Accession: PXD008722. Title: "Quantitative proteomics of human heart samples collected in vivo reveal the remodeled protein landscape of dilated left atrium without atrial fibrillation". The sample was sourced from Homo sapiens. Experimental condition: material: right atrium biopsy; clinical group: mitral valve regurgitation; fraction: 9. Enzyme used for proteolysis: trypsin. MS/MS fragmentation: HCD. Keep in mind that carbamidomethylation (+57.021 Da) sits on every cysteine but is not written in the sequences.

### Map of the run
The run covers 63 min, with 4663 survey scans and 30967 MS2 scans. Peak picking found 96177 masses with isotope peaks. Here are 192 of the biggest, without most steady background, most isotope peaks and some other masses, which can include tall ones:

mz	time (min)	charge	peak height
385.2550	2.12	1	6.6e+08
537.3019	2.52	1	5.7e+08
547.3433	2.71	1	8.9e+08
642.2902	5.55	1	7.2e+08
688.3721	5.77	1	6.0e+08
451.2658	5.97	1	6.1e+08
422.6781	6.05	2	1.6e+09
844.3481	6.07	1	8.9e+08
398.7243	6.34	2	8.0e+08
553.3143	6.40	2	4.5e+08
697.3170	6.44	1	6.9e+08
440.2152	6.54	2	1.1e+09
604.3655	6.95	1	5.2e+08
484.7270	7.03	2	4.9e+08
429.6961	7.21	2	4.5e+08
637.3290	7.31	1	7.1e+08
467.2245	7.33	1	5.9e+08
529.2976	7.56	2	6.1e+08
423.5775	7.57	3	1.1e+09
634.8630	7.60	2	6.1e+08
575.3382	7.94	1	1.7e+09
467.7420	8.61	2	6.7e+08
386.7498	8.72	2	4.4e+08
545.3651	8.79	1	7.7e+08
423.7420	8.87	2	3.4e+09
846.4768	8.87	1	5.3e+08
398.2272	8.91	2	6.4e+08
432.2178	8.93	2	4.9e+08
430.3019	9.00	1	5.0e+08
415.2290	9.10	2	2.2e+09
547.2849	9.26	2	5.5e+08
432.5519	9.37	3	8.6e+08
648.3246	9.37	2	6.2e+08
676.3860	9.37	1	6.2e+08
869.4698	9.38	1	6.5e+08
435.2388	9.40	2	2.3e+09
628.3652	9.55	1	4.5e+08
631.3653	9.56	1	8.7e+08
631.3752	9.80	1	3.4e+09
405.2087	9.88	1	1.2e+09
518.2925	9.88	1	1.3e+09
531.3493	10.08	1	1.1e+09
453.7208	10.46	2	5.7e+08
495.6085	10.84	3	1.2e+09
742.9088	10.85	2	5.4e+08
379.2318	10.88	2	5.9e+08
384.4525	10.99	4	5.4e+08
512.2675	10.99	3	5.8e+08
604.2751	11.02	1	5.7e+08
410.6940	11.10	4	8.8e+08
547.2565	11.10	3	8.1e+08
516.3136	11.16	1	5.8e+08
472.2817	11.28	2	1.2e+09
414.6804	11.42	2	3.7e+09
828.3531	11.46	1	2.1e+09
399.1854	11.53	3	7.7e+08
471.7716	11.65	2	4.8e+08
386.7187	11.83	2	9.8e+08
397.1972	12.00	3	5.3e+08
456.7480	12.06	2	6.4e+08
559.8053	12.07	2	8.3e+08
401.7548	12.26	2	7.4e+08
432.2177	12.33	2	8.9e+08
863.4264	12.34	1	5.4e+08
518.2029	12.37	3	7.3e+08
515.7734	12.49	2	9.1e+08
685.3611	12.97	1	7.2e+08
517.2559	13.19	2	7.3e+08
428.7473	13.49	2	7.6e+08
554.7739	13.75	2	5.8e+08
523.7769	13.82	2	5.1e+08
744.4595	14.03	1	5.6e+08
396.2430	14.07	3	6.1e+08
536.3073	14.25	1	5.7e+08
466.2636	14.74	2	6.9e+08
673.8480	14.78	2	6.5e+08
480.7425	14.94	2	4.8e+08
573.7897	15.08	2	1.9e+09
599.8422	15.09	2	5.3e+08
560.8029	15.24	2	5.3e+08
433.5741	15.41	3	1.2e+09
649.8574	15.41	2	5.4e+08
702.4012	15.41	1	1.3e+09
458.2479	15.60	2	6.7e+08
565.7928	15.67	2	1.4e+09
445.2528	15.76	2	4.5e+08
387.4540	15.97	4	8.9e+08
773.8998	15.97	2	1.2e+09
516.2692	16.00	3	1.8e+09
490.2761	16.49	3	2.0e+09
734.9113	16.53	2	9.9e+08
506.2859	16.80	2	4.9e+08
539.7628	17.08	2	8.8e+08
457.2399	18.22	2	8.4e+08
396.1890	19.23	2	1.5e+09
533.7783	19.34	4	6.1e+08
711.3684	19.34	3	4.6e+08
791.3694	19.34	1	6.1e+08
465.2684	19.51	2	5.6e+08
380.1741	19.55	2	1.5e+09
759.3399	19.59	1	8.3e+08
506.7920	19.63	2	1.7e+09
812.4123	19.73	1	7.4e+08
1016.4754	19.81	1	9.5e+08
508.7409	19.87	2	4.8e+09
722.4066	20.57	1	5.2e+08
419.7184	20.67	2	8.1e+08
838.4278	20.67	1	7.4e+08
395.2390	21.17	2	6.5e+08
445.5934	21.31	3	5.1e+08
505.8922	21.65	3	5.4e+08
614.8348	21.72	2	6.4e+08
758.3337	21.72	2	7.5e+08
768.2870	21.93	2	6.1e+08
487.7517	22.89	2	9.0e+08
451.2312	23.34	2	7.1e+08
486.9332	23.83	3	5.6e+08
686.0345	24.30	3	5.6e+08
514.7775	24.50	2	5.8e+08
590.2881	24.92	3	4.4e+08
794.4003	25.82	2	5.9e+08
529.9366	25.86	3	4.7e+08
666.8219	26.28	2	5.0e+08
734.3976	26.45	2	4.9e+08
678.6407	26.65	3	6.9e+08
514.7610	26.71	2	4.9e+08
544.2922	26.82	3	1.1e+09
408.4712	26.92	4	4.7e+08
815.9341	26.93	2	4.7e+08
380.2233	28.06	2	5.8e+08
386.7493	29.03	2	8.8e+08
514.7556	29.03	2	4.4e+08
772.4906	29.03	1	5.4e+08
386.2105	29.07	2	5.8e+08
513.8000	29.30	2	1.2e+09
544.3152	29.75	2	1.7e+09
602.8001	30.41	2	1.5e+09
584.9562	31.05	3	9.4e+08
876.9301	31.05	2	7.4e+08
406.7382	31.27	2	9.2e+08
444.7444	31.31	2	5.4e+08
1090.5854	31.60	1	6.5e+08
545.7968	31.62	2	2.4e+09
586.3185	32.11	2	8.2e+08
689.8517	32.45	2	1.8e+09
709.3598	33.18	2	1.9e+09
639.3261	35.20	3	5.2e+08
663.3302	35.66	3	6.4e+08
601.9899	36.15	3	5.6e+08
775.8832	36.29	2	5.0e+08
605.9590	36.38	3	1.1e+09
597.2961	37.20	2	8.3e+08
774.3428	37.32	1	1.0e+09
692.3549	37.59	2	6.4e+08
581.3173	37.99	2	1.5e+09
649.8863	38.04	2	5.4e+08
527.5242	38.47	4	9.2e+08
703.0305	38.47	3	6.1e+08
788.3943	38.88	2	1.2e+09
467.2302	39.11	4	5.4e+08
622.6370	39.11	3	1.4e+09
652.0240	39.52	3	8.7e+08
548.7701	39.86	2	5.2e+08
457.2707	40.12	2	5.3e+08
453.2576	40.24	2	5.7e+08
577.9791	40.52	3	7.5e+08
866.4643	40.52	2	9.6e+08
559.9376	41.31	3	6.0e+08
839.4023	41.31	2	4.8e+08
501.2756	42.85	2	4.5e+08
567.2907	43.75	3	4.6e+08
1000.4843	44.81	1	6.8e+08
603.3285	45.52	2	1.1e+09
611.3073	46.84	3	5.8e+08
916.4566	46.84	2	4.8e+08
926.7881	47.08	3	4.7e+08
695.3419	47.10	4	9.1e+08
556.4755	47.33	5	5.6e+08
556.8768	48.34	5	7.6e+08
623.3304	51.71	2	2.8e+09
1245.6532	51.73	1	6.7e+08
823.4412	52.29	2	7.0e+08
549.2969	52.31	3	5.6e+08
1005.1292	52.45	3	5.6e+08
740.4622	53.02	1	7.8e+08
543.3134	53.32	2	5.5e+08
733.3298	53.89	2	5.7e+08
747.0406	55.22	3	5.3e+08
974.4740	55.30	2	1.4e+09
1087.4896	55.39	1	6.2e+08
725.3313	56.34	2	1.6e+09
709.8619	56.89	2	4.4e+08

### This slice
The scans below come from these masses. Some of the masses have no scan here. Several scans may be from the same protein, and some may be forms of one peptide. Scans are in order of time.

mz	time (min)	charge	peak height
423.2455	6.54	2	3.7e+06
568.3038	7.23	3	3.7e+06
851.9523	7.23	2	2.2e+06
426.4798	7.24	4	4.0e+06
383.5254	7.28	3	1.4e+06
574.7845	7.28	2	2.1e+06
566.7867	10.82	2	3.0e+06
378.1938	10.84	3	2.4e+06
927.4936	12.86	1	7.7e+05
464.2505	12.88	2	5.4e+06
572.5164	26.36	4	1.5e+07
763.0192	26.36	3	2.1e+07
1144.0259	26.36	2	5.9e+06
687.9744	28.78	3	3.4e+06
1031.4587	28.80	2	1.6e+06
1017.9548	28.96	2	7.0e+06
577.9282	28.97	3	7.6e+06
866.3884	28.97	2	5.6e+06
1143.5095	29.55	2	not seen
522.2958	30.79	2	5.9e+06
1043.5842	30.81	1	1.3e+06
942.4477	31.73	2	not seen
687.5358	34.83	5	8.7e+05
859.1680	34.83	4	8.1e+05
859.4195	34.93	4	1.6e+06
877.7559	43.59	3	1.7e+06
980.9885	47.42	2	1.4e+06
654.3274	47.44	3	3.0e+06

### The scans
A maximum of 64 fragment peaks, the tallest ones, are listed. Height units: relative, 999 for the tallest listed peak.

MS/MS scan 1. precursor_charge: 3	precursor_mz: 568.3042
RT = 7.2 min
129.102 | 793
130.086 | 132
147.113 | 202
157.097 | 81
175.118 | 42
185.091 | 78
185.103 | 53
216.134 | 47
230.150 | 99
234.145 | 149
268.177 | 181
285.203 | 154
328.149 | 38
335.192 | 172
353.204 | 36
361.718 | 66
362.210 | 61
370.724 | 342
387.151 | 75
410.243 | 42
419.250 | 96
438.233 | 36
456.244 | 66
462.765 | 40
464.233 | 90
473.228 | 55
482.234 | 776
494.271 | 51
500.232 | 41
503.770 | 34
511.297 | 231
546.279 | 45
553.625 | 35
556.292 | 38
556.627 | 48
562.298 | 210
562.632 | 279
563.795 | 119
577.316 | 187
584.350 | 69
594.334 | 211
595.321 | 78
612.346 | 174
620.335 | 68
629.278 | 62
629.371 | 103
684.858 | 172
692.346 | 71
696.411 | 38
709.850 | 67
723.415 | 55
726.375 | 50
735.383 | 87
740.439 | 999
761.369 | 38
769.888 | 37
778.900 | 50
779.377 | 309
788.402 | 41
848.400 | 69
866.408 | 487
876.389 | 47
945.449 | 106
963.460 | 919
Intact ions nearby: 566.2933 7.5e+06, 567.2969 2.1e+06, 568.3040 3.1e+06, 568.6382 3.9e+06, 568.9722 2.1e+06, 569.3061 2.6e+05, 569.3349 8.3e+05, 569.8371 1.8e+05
Peptide: KRPETKPSSDLETSK
Conf.: secure, 99%
Next best: none
Fragment matches: 147.113 = y1, 234.145 = y2, 335.192 = y3, 464.233 = y4, 577.316 = y5, 692.346 = y6, 779.377 = y7, 866.408 = y8, 963.460 = y9, 482.234 = y9++, 546.279 = y10++, 709.850 = y13++, 285.203 = b2, 511.297 = b4, 612.346 = b5, 740.439 = b6, 370.724 = b6++, 419.250 = b7++, 462.765 = b8++, 563.795 = b10++, 620.335 = b11++, 684.858 = b12++, 735.383 = b13++, 778.900 = b14++, 129.102 = y1-H2O, 130.086 = y1-NH3, 216.134 = y2-H2O, 761.369 = y7-H2O, 848.400 = y8-H2O, 945.449 = y9-H2O, 473.228 = y9-H2O++, 268.177 = b2-NH3, 494.271 = b4-NH3, 594.334 = b5-H2O, 595.321 = b5-NH3, 723.415 = b6-NH3, 361.718 = b6-H2O++, 362.210 = b6-NH3++, 410.243 = b7-H2O++, 726.375 = b13-H2O++, 769.888 = b14-H2O++, 584.350 = a5, 562.298 = parent-H2O+++, 562.632 = parent-NH3+++, 157.097 = int(PS-CO), 185.091 = int(PS), 230.150 = int(TK), 328.149 = int(PET), 387.151 = int(PSSD), 456.244 = int(PETK), 500.232 = int(PSSDL), 629.278 = int(PSSDLE)

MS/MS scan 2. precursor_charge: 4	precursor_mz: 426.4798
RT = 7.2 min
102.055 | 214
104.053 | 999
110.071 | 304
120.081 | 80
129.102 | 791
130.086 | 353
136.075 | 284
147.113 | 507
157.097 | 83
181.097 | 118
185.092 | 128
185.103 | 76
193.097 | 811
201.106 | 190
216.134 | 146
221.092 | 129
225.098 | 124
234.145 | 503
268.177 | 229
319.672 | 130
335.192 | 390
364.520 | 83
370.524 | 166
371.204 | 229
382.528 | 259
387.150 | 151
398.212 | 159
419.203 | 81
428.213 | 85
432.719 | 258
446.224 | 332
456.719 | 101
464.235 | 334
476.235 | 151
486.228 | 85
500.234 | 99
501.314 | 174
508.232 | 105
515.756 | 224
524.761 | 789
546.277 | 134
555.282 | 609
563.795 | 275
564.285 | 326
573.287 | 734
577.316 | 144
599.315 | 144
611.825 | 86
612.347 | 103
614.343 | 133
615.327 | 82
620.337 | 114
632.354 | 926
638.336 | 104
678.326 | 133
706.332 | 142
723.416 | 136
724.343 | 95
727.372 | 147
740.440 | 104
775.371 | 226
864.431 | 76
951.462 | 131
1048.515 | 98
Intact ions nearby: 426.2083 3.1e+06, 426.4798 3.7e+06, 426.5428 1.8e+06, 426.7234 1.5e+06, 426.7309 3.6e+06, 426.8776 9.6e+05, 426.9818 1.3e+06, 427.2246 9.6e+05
The same neutral mass as scan 1, in a different charge state and at about the same time. Recurring here: scan 1's b10++, b11++, y1, y2, y3, y4, y5 and y10++.
Peptide: KRPETKPSSDLETSK
Conf.: secure, 99%
Next best: none
Fragment matches: 147.113 = y1, 234.145 = y2, 335.192 = y3, 464.235 = y4, 577.316 = y5, 546.277 = y10++, 364.520 = y10+++, 612.347 = b5, 740.440 = b6, 563.795 = b10++, 620.337 = b11++, 129.102 = y1-H2O, 130.086 = y1-NH3, 216.134 = y2-H2O, 446.224 = y4-H2O, 268.177 = b2-NH3, 723.416 = b6-NH3, 555.282 = b10-NH3++, 611.825 = b11-NH3++, 387.150 = int(PSSD), 500.234 = int(PSSDL), 102.055 = imm(E)
Likely also present: MPPSHQLDHSK (3+), giving 371.204 = y3, 486.228 = y4, 599.315 = y5, 727.372 = y6, 864.431 = y7, 951.462 = y8, 1048.515 = y9

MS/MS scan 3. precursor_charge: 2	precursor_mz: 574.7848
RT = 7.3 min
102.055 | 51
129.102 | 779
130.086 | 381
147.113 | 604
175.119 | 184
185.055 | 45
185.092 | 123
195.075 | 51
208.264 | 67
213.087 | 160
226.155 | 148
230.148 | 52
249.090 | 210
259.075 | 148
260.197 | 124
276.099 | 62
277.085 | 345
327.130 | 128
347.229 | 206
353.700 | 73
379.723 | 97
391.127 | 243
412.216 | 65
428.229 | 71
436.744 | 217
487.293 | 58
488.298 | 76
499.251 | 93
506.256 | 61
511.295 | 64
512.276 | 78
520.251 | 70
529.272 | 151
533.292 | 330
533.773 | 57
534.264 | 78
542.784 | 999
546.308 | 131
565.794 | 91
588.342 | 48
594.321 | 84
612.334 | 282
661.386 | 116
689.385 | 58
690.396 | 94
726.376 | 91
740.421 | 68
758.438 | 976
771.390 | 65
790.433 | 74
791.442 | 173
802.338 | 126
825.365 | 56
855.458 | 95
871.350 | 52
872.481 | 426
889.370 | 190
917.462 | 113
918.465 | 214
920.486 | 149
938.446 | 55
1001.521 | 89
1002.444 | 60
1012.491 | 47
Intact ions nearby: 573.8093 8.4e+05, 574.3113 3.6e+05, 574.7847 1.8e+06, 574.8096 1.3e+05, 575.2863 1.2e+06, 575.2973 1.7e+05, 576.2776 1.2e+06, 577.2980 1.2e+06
Peptide: M(ox)ENPKGESLK
Conf.: secure, 99%
Next best: none
Fragment matches: 147.113 = y1, 260.197 = y2, 347.229 = y3, 533.292 = y5, 661.386 = y6, 758.438 = y7, 379.723 = y7++, 872.481 = y8, 436.744 = y8++, 1001.521 = y9, 277.085 = b2, 391.127 = b3, 802.338 = b7, 889.370 = b8, 129.102 = y1-H2O, 130.086 = y1-NH3, 740.421 = y7-H2O, 855.458 = y8-NH3, 428.229 = y8-NH3++, 213.087 = b2-CH4SO, 259.075 = b2-H2O, 327.130 = b3-CH4SO, 249.090 = a2, 542.784 = parent-CH4SO++, 226.155 = int(PK), 412.216 = int(PKGE), 499.251 = int(PKGES), 612.334 = int(PKGESL), 102.055 = imm(E)

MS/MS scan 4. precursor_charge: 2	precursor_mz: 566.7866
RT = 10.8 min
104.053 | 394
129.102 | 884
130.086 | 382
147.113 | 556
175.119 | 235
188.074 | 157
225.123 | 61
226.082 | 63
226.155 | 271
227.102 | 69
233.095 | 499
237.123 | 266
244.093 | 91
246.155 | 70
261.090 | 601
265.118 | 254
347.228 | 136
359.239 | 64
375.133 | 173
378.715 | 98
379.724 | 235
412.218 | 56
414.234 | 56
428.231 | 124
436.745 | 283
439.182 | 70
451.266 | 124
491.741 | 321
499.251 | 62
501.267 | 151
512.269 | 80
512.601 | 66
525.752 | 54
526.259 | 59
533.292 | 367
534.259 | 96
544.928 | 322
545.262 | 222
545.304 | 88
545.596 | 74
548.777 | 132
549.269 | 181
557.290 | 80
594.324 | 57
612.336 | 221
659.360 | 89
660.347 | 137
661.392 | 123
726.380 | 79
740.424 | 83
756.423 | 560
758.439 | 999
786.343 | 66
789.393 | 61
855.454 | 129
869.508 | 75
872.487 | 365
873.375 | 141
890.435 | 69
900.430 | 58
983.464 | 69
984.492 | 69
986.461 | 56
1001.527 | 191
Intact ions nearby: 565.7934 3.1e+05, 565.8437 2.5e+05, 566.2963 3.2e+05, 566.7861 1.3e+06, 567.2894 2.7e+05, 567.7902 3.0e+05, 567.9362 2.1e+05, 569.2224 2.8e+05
Relative to scan 3, the neutral mass is about 16.00 Da lighter. Recurring here: that scan's y3, y5, y6, y7, y7++, y8, y8++ and y9. Moved by the same mass: scan 3's b2 to 261.090, b3 to 375.133, b7 to 786.343, b8 to 873.375.
Peptide: MENPKGESLK
Conf.: secure, 99%
Next best: none
Fragment matches: 147.113 = y1, 347.228 = y3, 533.292 = y5, 661.392 = y6, 758.439 = y7, 379.724 = y7++, 872.487 = y8, 436.745 = y8++, 1001.527 = y9, 501.267 = y9++, 261.090 = b2, 375.133 = b3, 786.343 = b7, 873.375 = b8, 986.461 = b9, 129.102 = y1-H2O, 130.086 = y1-NH3, 740.424 = y7-H2O, 855.454 = y8-NH3, 428.231 = y8-NH3++, 984.492 = y9-NH3, 233.095 = a2, 226.082 = int(EN-H2O), 226.155 = int(PK), 244.093 = int(EN), 412.218 = int(PKGE), 499.251 = int(PKGES), 612.336 = int(PKGESL), 104.053 = imm(M)

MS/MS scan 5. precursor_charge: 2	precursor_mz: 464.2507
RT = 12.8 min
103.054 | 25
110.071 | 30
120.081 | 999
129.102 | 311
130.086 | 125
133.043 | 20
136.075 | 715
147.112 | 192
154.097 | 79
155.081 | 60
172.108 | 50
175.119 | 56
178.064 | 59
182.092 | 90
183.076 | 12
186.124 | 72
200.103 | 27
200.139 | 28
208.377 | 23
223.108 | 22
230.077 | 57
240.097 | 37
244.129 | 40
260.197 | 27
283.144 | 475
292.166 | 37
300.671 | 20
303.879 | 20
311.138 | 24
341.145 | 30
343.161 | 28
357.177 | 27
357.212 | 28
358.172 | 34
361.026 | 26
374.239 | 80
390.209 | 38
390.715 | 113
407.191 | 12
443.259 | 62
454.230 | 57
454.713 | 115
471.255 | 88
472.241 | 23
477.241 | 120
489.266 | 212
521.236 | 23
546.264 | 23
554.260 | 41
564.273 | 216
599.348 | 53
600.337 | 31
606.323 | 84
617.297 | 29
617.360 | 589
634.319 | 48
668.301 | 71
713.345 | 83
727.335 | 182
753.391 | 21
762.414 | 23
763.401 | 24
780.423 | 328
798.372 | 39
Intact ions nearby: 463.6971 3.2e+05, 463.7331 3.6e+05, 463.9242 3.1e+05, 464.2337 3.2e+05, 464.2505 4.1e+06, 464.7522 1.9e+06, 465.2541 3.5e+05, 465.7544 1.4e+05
Peptide: FYKDNIK
Conf.: secure, 99%
Next best: none
Fragment matches: 147.112 = y1, 260.197 = y2, 374.239 = y3, 489.266 = y4, 617.360 = y5, 780.423 = y6, 390.715 = y6++, 311.138 = b2, 554.260 = b4, 668.301 = b5, 129.102 = y1-H2O, 130.086 = y1-NH3, 357.212 = y3-NH3, 471.255 = y4-H2O, 472.241 = y4-NH3, 599.348 = y5-H2O, 600.337 = y5-NH3, 300.671 = y5-NH3++, 762.414 = y6-H2O, 763.401 = y6-NH3, 283.144 = a2, 230.077 = int(DN), 244.129 = int(KD), 292.166 = int(YK), 343.161 = int(DNI), 358.172 = int(KDN), 407.191 = int(YKD), 521.236 = int(YKDN), 120.081 = imm(F), 136.075 = imm(Y)

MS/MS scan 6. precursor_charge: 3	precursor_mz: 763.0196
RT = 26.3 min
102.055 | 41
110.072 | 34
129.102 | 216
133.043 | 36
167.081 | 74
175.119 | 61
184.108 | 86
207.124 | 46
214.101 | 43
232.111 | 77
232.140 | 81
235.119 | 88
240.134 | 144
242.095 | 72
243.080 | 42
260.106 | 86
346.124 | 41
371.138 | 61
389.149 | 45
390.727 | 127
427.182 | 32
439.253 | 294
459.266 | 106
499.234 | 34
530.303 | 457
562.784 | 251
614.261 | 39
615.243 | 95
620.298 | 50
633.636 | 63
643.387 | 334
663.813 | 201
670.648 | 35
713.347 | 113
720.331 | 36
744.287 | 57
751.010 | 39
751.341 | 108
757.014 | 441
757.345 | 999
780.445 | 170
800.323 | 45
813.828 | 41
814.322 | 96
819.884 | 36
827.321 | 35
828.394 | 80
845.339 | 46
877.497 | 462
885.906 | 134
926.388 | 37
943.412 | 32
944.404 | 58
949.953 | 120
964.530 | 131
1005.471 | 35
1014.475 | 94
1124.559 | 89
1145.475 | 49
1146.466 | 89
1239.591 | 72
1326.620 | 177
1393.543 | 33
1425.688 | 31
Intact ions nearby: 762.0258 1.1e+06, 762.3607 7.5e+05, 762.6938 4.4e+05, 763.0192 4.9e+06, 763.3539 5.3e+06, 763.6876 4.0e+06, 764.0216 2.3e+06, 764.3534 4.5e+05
Peptide: QMEKDETVSDCSPHIANIGR
Conf.: secure, 99%
Next best: none
Fragment matches: 175.119 = y1, 232.140 = y2, 459.266 = y4, 530.303 = y5, 643.387 = y6, 780.445 = y7, 390.727 = y7++, 877.497 = y8, 439.253 = y8++, 964.530 = y9, 1124.559 = y10, 562.784 = y10++, 1239.591 = y11, 620.298 = y11++, 1326.620 = y12, 663.813 = y12++, 1425.688 = y13, 713.347 = y13++, 828.394 = y15++, 885.906 = y16++, 949.953 = y17++, 633.636 = y17+++, 1014.475 = y18++, 720.331 = y19+++, 260.106 = b2, 389.149 = b3, 819.884 = y15-NH3++, 1005.471 = y18-H2O++, 242.095 = b2-H2O, 243.080 = b2-NH3, 371.138 = b3-H2O, 499.234 = b4-H2O, 614.261 = b5-H2O, 615.243 = b5-NH3, 744.287 = b6-NH3, 845.339 = b7-NH3, 943.412 = b8-H2O, 944.404 = b8-NH3, 1145.475 = b10-H2O, 1146.466 = b10-NH3, 813.828 = b14-H2O++, 814.322 = b14-NH3++, 232.111 = a2, 757.014 = parent-H2O+++, 757.345 = parent-NH3+++, 207.124 = int(PH-CO), 235.119 = int(PH), 346.124 = int(DET), 102.055 = imm(E), 110.072 = imm(H), 133.043 = imm(C(cam))

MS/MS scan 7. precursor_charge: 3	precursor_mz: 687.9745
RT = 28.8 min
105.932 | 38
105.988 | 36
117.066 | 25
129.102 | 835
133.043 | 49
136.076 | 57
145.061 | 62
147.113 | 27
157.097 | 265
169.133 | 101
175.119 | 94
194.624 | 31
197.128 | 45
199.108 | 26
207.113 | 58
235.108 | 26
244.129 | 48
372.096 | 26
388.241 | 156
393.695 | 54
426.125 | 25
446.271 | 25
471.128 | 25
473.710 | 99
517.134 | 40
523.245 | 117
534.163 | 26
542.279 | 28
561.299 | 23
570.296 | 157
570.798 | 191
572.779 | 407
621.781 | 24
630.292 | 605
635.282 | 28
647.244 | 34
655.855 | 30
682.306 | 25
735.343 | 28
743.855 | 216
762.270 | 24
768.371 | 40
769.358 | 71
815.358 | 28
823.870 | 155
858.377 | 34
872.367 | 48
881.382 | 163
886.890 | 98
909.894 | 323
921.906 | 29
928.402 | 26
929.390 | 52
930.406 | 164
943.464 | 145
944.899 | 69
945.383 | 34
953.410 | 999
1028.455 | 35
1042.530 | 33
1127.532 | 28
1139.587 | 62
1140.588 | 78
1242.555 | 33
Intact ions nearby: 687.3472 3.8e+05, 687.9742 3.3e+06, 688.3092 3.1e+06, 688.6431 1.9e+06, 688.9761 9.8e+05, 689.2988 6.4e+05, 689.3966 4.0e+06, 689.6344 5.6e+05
Peptide: GVSGS(fo)CNIDVVCPEGDGRR
Conf.: probable, 90%
Next best: none
Fragment matches: 175.119 = y1, 388.241 = y3, 194.624 = y3++, 393.695 = y7++, 473.710 = y8++, 523.245 = y9++, 572.779 = y10++, 630.292 = y11++, 743.855 = y13++, 823.870 = y14++, 881.382 = y15++, 909.894 = y16++, 953.410 = y17++, 157.097 = b2, 244.129 = b3, 542.279 = y5-H2O, 768.371 = y7-H2O, 769.358 = y7-NH3, 928.402 = y8-H2O, 929.390 = y8-NH3, 1028.455 = y9-NH3, 1127.532 = y10-NH3, 1242.555 = y11-NH3, 621.781 = y11-NH3++, 735.343 = y13-NH3++, 815.358 = y14-NH3++, 944.899 = y17-NH3++, 129.102 = a2, 117.066 = int(SG-CO), 145.061 = int(SG), 133.043 = imm(C(cam))

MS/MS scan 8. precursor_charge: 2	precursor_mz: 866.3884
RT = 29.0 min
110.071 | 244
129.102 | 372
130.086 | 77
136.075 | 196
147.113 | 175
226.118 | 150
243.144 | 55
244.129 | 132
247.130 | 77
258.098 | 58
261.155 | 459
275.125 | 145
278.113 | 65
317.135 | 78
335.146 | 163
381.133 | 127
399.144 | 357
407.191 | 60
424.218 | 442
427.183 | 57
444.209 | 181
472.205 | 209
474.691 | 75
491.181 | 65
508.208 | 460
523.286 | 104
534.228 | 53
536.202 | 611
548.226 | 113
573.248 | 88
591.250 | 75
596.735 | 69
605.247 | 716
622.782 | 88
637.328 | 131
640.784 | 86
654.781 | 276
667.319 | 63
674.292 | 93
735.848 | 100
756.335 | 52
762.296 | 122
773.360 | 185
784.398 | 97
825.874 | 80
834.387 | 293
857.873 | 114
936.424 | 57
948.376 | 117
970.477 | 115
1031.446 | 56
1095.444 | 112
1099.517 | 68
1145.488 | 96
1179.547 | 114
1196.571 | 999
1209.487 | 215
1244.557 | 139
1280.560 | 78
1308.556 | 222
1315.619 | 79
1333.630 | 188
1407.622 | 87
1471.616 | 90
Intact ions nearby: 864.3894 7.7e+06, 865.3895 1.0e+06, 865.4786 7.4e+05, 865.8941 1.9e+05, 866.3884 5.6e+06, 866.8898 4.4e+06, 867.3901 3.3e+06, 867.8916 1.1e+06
Peptide: M(ox)NHHPEWFNVYNK
Conf.: secure, 99%
Next best: none
Fragment matches: 147.113 = y1, 261.155 = y2, 424.218 = y3, 523.286 = y4, 637.328 = y5, 784.398 = y6, 970.477 = y7, 1099.517 = y8, 1196.571 = y9, 1333.630 = y10, 667.319 = y10++, 735.848 = y11++, 399.144 = b3, 536.202 = b4, 762.296 = b6, 948.376 = b7, 474.691 = b7++, 1095.444 = b8, 548.226 = b8++, 1209.487 = b9, 605.247 = b9++, 1308.556 = b10, 654.781 = b10++, 1471.616 = b11, 129.102 = y1-H2O, 130.086 = y1-NH3, 243.144 = y2-H2O, 244.129 = y2-NH3, 407.191 = y3-NH3, 1179.547 = y9-NH3, 1315.619 = y10-H2O, 335.146 = b3-CH4SO, 381.133 = b3-H2O, 472.205 = b4-CH4SO, 1031.446 = b8-CH4SO, 1145.488 = b9-CH4SO, 596.735 = b9-NH3++, 1244.557 = b10-CH4SO, 1407.622 = b11-CH4SO, 508.208 = a4, 1280.560 = a10, 834.387 = parent-CH4SO++, 857.873 = parent-NH3++, 247.130 = int(HH-CO), 275.125 = int(HH), 278.113 = int(YN), 674.292 = int(PEWFN), 773.360 = int(PEWFNV), 110.071 = imm(H), 136.075 = imm(Y)

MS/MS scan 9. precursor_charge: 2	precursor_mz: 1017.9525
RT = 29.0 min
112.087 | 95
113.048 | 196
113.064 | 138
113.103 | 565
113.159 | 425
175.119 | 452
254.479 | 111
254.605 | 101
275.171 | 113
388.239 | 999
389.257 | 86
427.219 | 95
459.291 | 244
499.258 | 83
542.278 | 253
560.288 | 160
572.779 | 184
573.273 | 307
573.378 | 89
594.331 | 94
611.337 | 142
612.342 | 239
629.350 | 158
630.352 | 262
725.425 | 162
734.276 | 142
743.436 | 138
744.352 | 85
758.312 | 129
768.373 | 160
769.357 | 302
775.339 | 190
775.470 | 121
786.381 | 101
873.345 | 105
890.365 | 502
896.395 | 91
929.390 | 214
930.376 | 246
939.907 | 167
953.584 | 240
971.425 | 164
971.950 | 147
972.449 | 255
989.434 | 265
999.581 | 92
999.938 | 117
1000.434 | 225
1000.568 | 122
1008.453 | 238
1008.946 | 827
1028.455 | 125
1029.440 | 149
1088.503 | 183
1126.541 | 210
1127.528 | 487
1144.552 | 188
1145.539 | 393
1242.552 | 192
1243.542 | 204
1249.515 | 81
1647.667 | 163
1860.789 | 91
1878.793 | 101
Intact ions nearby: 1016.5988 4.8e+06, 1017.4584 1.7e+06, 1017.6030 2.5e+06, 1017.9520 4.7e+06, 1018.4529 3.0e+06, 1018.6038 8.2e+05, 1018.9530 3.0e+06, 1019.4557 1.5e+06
Peptide: not identified

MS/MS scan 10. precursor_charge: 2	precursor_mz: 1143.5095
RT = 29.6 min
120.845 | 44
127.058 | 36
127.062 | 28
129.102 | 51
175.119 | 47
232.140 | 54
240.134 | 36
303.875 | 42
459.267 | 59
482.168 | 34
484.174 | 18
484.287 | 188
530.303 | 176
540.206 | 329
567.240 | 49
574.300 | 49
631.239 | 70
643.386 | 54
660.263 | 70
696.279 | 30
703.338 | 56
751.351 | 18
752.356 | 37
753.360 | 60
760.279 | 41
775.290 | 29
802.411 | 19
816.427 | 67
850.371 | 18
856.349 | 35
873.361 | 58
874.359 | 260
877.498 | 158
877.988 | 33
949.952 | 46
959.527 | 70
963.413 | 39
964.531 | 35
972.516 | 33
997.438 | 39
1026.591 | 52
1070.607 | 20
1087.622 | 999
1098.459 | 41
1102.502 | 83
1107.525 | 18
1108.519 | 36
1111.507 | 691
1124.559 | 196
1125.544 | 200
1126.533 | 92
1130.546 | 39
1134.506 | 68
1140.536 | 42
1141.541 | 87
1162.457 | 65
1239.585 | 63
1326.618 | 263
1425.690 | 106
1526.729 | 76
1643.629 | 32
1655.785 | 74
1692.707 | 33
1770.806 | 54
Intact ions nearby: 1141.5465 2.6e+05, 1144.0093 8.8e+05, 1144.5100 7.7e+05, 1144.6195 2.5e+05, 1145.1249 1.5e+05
Relative to scan 6, the neutral mass is about 1.03 Da lighter. The peaks in common include scan 6's y6, y8, y9, y10, y11, y12, y13 and y17++.
Peptide: (pyro)-QM(ox)EKDETVSDCSPHIANIGR
Conf.: secure, 99%
Next best: none
Fragment matches: 175.119 = y1, 232.140 = y2, 459.267 = y4, 530.303 = y5, 643.386 = y6, 877.498 = y8, 964.531 = y9, 1124.559 = y10, 1239.585 = y11, 1326.618 = y12, 1425.690 = y13, 1526.729 = y14, 1655.785 = y15, 1770.806 = y16, 949.952 = y17++, 631.239 = b5, 760.279 = b6, 1162.457 = b10, 1643.629 = b14, 1107.525 = y10-NH3, 567.240 = b5-CH4SO, 696.279 = b6-CH4SO, 1098.459 = b10-CH4SO, 1692.707 = b15-CH4SO, 1111.507 = parent-CH4SO++, 1134.506 = parent-H2O++

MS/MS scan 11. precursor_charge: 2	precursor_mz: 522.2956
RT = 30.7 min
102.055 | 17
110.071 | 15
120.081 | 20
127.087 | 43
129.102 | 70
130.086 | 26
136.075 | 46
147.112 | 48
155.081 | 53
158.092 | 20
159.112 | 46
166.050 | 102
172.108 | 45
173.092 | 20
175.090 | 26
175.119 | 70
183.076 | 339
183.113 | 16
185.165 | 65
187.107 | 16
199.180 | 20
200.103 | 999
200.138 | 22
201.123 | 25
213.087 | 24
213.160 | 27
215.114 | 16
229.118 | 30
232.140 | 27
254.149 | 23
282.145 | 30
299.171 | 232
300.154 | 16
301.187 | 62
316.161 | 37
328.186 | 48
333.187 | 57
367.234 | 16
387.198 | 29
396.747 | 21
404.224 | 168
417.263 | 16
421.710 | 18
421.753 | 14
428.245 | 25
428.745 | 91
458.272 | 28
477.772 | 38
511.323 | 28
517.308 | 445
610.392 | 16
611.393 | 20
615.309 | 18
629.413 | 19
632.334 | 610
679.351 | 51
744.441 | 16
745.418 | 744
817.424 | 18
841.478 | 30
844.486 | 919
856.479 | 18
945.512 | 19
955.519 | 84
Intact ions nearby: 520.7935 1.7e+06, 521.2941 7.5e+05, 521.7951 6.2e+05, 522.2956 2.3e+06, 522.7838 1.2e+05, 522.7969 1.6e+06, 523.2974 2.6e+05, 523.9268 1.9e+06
Peptide: AQVIDIATGR
Conf.: secure, 99%
Next best: none
Fragment matches: 175.119 = y1, 232.140 = y2, 333.187 = y3, 404.224 = y4, 517.308 = y5, 632.334 = y6, 745.418 = y7, 844.486 = y8, 200.103 = b2, 299.171 = b3, 158.092 = y1-NH3, 215.114 = y2-NH3, 316.161 = y3-NH3, 387.198 = y4-NH3, 615.309 = y6-NH3, 955.519 = y9-NH3, 477.772 = y9-H2O++, 183.076 = b2-NH3, 282.145 = b3-NH3, 172.108 = a2, 155.081 = int(AT-H2O), 173.092 = int(AT), 185.165 = int(VI-CO), 201.123 = int(ID-CO), 213.160 = int(VI), 229.118 = int(ID), 300.154 = int(DIA), 328.186 = int(VID)

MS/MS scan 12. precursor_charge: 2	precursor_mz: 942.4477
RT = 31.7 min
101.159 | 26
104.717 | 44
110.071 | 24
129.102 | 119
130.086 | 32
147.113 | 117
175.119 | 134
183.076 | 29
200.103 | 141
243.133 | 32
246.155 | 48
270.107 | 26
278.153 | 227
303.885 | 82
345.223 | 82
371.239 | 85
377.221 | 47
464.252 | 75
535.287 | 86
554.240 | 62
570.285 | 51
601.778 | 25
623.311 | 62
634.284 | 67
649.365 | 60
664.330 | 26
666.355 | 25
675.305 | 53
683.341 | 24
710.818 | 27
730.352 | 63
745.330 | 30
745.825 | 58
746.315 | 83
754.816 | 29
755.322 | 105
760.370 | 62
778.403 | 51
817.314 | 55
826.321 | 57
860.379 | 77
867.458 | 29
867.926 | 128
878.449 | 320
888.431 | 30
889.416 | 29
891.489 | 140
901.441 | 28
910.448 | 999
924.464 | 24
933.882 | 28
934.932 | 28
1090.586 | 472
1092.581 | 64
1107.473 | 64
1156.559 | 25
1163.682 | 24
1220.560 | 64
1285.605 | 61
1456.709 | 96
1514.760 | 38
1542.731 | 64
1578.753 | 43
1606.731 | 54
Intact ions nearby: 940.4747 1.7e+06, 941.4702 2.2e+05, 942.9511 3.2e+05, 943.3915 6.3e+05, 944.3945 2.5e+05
Peptide: TIRPM(ox)DM(ox)ETIEASVMK
Conf.: secure, 99%
Next best: none
Fragment matches: 147.113 = y1, 278.153 = y2, 377.221 = y3, 464.252 = y4, 535.287 = y5, 664.330 = y6, 878.449 = y8, 371.239 = b3, 730.352 = b6, 1107.473 = b9, 554.240 = b9++, 1220.560 = b10, 675.305 = b11++, 710.818 = b12++, 1606.731 = b14, 129.102 = y1-H2O, 130.086 = y1-NH3, 666.355 = b6-CH4SO, 1156.559 = b10-CH4SO, 601.778 = b10-H2O++, 1285.605 = b11-CH4SO, 745.330 = b13-H2O++, 745.825 = b13-NH3++, 1542.731 = b14-CH4SO, 1578.753 = a14, 910.448 = parent-CH4SO++

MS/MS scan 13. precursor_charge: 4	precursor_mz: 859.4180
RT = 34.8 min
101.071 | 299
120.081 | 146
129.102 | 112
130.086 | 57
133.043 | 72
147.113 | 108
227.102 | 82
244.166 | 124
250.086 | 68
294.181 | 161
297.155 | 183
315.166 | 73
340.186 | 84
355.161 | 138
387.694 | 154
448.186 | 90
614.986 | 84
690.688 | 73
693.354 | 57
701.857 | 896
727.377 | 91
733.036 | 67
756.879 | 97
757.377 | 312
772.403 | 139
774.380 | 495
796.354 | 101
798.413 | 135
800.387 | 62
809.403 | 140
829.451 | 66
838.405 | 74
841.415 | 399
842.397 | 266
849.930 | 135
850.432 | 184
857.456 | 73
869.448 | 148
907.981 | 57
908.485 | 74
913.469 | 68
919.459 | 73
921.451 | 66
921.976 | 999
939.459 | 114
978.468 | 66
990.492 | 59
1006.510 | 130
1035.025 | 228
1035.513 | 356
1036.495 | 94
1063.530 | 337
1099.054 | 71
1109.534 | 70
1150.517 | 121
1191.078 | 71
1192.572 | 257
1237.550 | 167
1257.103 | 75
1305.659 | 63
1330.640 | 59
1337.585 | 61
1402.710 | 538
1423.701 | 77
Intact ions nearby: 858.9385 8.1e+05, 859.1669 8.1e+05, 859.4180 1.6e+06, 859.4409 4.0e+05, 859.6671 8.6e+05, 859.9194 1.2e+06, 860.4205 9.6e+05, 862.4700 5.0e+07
Peptide: REYKPKPREPFDLGEPEQSN(deam)GGFPCTTAPK selected as M+1
Conf.: probable, 90%
Next best: none
Fragment matches: 147.113 = y1, 244.166 = y2, 774.380 = y7, 387.694 = y7++, 921.451 = y8, 978.468 = y9, 1150.517 = y11, 1237.550 = y12, 796.354 = y15++, 772.403 = b12++, 857.456 = b14++, 921.976 = b15++, 614.986 = b15+++, 1035.025 = b17++, 1099.054 = b18++, 733.036 = b18+++, 800.387 = b20+++, 1257.103 = b22++, 838.405 = b22+++, 1330.640 = b23++, 129.102 = y1-H2O, 130.086 = y1-NH3, 913.469 = b15-NH3++, 1191.078 = b20-H2O++, 355.161 = int(PEQ), 101.071 = imm(Q), 120.081 = imm(F), 133.043 = imm(C(cam))

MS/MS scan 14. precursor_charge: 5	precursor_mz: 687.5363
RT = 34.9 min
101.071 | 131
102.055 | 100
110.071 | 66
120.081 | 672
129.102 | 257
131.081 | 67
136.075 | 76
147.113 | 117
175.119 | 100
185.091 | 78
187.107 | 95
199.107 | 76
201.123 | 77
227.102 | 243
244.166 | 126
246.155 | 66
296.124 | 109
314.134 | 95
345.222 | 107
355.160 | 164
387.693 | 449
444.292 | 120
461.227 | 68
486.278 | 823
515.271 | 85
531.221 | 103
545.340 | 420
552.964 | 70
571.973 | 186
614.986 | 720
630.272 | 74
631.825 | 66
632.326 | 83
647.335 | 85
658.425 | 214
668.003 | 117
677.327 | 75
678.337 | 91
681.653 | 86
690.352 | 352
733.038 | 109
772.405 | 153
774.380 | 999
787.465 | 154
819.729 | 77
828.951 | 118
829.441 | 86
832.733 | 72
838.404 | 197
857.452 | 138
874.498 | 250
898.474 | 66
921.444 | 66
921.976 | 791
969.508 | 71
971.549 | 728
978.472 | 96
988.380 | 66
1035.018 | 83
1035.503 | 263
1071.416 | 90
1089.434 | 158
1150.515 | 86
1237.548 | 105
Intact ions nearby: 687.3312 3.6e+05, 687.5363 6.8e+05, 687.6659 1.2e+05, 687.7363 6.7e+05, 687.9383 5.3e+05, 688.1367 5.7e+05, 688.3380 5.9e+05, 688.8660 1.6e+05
Peptide: REYKPKPREPFDLGEPEQSN(deam)GGFPCTTAPK
Conf.: secure, 98%
Next best: none
Fragment matches: 147.113 = y1, 244.166 = y2, 677.327 = y6, 774.380 = y7, 387.693 = y7++, 921.444 = y8, 461.227 = y8++, 978.472 = y9, 1150.515 = y11, 1237.548 = y12, 772.405 = b12++, 515.271 = b12+++, 828.951 = b13++, 552.964 = b13+++, 857.452 = b14++, 571.973 = b14+++, 921.976 = b15++, 614.986 = b15+++, 647.335 = b16+++, 1035.018 = b17++, 690.352 = b17+++, 733.038 = b18+++, 838.404 = b22+++, 129.102 = y1-H2O, 199.107 = int(EP-CO), 227.102 = int(EP), 355.160 = int(PEQ), 531.221 = int(PCTTA), 101.071 = imm(Q), 102.055 = imm(E), 120.081 = imm(F), 136.075 = imm(Y)

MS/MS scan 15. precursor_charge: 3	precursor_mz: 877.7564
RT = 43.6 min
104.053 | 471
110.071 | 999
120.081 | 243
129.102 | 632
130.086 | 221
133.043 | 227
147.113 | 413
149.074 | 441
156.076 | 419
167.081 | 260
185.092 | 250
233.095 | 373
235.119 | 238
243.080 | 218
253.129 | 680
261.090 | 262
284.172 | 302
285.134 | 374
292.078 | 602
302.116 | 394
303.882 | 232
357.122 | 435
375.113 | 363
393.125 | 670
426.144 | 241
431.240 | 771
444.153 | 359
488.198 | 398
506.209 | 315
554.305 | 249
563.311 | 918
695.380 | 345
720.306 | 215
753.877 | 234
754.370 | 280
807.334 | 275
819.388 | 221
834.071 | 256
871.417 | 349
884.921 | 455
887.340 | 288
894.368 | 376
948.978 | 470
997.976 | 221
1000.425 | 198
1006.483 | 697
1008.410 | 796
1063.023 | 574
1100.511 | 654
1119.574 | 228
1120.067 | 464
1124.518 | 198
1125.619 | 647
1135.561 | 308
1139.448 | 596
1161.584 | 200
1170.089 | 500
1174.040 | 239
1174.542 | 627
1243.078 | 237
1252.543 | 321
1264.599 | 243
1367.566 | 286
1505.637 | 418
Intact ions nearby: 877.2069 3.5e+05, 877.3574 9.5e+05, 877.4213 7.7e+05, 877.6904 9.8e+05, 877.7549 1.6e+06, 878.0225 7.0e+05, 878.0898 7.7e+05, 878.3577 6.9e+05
Peptide: MCTLIDKFDEHDGPVRGIDFHK selected as M+1
Conf.: secure, 98%
Next best: none
Fragment matches: 147.113 = y1, 284.172 = y2, 431.240 = y3, 1125.619 = y10, 563.311 = y10++, 753.877 = y13++, 884.921 = y15++, 948.978 = y16++, 1006.483 = y17++, 1063.023 = y18++, 1119.574 = y19++, 1170.089 = y20++, 292.078 = b2, 393.125 = b3, 506.209 = b4, 1124.518 = b9, 1505.637 = b12, 1100.511 = b19++, 1174.040 = b20++, 129.102 = y1-H2O, 130.086 = y1-NH3, 554.305 = y10-H2O++, 997.976 = y17-NH3++, 1161.584 = y20-NH3++, 375.113 = b3-H2O, 488.198 = b4-H2O, 871.417 = parent-H2O+++, 285.134 = int(FH), 104.053 = imm(M), 110.071 = imm(H), 120.081 = imm(F), 133.043 = imm(C(cam)), 1120.067 = y19++ iso1, 1174.542 = b20++ iso1

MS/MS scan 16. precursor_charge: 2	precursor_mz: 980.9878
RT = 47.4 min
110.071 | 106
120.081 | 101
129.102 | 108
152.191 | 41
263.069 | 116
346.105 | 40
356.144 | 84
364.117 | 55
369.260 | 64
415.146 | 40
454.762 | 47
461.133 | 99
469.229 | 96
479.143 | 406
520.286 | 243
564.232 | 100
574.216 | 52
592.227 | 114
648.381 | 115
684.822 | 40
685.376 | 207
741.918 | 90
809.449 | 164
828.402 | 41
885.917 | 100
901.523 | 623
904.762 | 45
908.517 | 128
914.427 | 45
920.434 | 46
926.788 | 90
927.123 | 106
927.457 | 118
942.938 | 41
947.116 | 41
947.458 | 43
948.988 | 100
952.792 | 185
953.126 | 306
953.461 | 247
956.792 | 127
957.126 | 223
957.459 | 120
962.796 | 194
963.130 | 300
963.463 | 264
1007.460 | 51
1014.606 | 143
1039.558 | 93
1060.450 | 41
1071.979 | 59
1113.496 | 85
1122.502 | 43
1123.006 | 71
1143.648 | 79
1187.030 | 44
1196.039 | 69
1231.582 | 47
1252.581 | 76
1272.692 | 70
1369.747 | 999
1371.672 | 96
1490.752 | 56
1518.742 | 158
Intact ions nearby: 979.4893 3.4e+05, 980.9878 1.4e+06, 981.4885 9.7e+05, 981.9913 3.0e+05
Peptide: DTM(ox)DLPEELPGVKPFTR
Conf.: secure, 99%
Next best: none
Fragment matches: 520.286 = y4, 648.381 = y5, 901.523 = y8, 1014.606 = y9, 1143.648 = y10, 1272.692 = y11, 1369.747 = y12, 685.376 = y12++, 741.918 = y13++, 364.117 = b3, 479.143 = b4, 592.227 = b5, 1060.450 = b9, 346.105 = b3-H2O, 415.146 = b4-CH4SO, 461.133 = b4-H2O, 574.216 = b5-H2O, 564.232 = a5, 948.988 = parent-CH4SO++, 263.069 = int(M(ox)D), 356.144 = int(PEE), 469.229 = int(LPEE), 120.081 = imm(F)

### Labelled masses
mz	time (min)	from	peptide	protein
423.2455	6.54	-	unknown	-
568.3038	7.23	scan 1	KRPETKPSSDLETSK	FAM114A2
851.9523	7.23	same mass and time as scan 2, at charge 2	KRPETKPSSDLETSK	FAM114A2
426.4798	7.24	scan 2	KRPETKPSSDLETSK	FAM114A2
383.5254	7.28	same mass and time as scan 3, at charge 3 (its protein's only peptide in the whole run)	M(ox)ENPKGESLK	IRGQ (rests on one peptide)
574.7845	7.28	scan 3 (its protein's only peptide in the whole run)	M(ox)ENPKGESLK	IRGQ (rests on one peptide)
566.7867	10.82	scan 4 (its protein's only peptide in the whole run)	MENPKGESLK	IRGQ (rests on one peptide)
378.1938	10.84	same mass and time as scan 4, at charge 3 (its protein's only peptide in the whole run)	MENPKGESLK	IRGQ (rests on one peptide)
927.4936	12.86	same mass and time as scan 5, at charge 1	FYKDNIK	MMUT
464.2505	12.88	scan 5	FYKDNIK	MMUT
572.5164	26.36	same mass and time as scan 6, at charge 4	QMEKDETVSDCSPHIANIGR	CAPZB
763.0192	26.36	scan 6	QMEKDETVSDCSPHIANIGR	CAPZB
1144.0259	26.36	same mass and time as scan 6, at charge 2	QMEKDETVSDCSPHIANIGR	CAPZB
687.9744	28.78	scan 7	GVSGS(fo)CNIDVVCPEGDGRR	Protease 1 (P15636) of Achromobacter lyticus, a contaminant
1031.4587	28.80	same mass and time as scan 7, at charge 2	GVSGS(fo)CNIDVVCPEGDGRR	Protease 1 (P15636) of Achromobacter lyticus, a contaminant
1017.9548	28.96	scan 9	unknown	-
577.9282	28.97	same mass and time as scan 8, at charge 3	M(ox)NHHPEWFNVYNK	PCBD2
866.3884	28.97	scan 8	M(ox)NHHPEWFNVYNK	PCBD2
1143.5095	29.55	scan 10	(pyro)-QM(ox)EKDETVSDCSPHIANIGR	CAPZB
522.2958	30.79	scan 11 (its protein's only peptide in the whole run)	AQVIDIATGR	CDH19 (rests on one peptide)
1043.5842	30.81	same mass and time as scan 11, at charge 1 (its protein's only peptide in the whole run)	AQVIDIATGR	CDH19 (rests on one peptide)
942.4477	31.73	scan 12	TIRPM(ox)DM(ox)ETIEASVMK	PDHB
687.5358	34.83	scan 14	REYKPKPREPFDLGEPEQSN(deam)GGFPCTTAPK	SH3GL1
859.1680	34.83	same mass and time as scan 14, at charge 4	REYKPKPREPFDLGEPEQSN(deam)GGFPCTTAPK	SH3GL1
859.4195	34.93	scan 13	REYKPKPREPFDLGEPEQSN(deam)GGFPCTTAPK selected as M+1	SH3GL1
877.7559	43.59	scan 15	MCTLIDKFDEHDGPVRGIDFHK selected as M+1	COPA
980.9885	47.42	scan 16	DTM(ox)DLPEELPGVKPFTR	MMUT
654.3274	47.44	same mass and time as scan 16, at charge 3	DTM(ox)DLPEELPGVKPFTR	MMUT

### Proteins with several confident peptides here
- Scans 5 and 16: 2 peptides of Methylmalonyl-CoA mutase, mitochondrial (MMUT, P22033). These scans cover residues 77-93 and 122-128 of its 750 residues.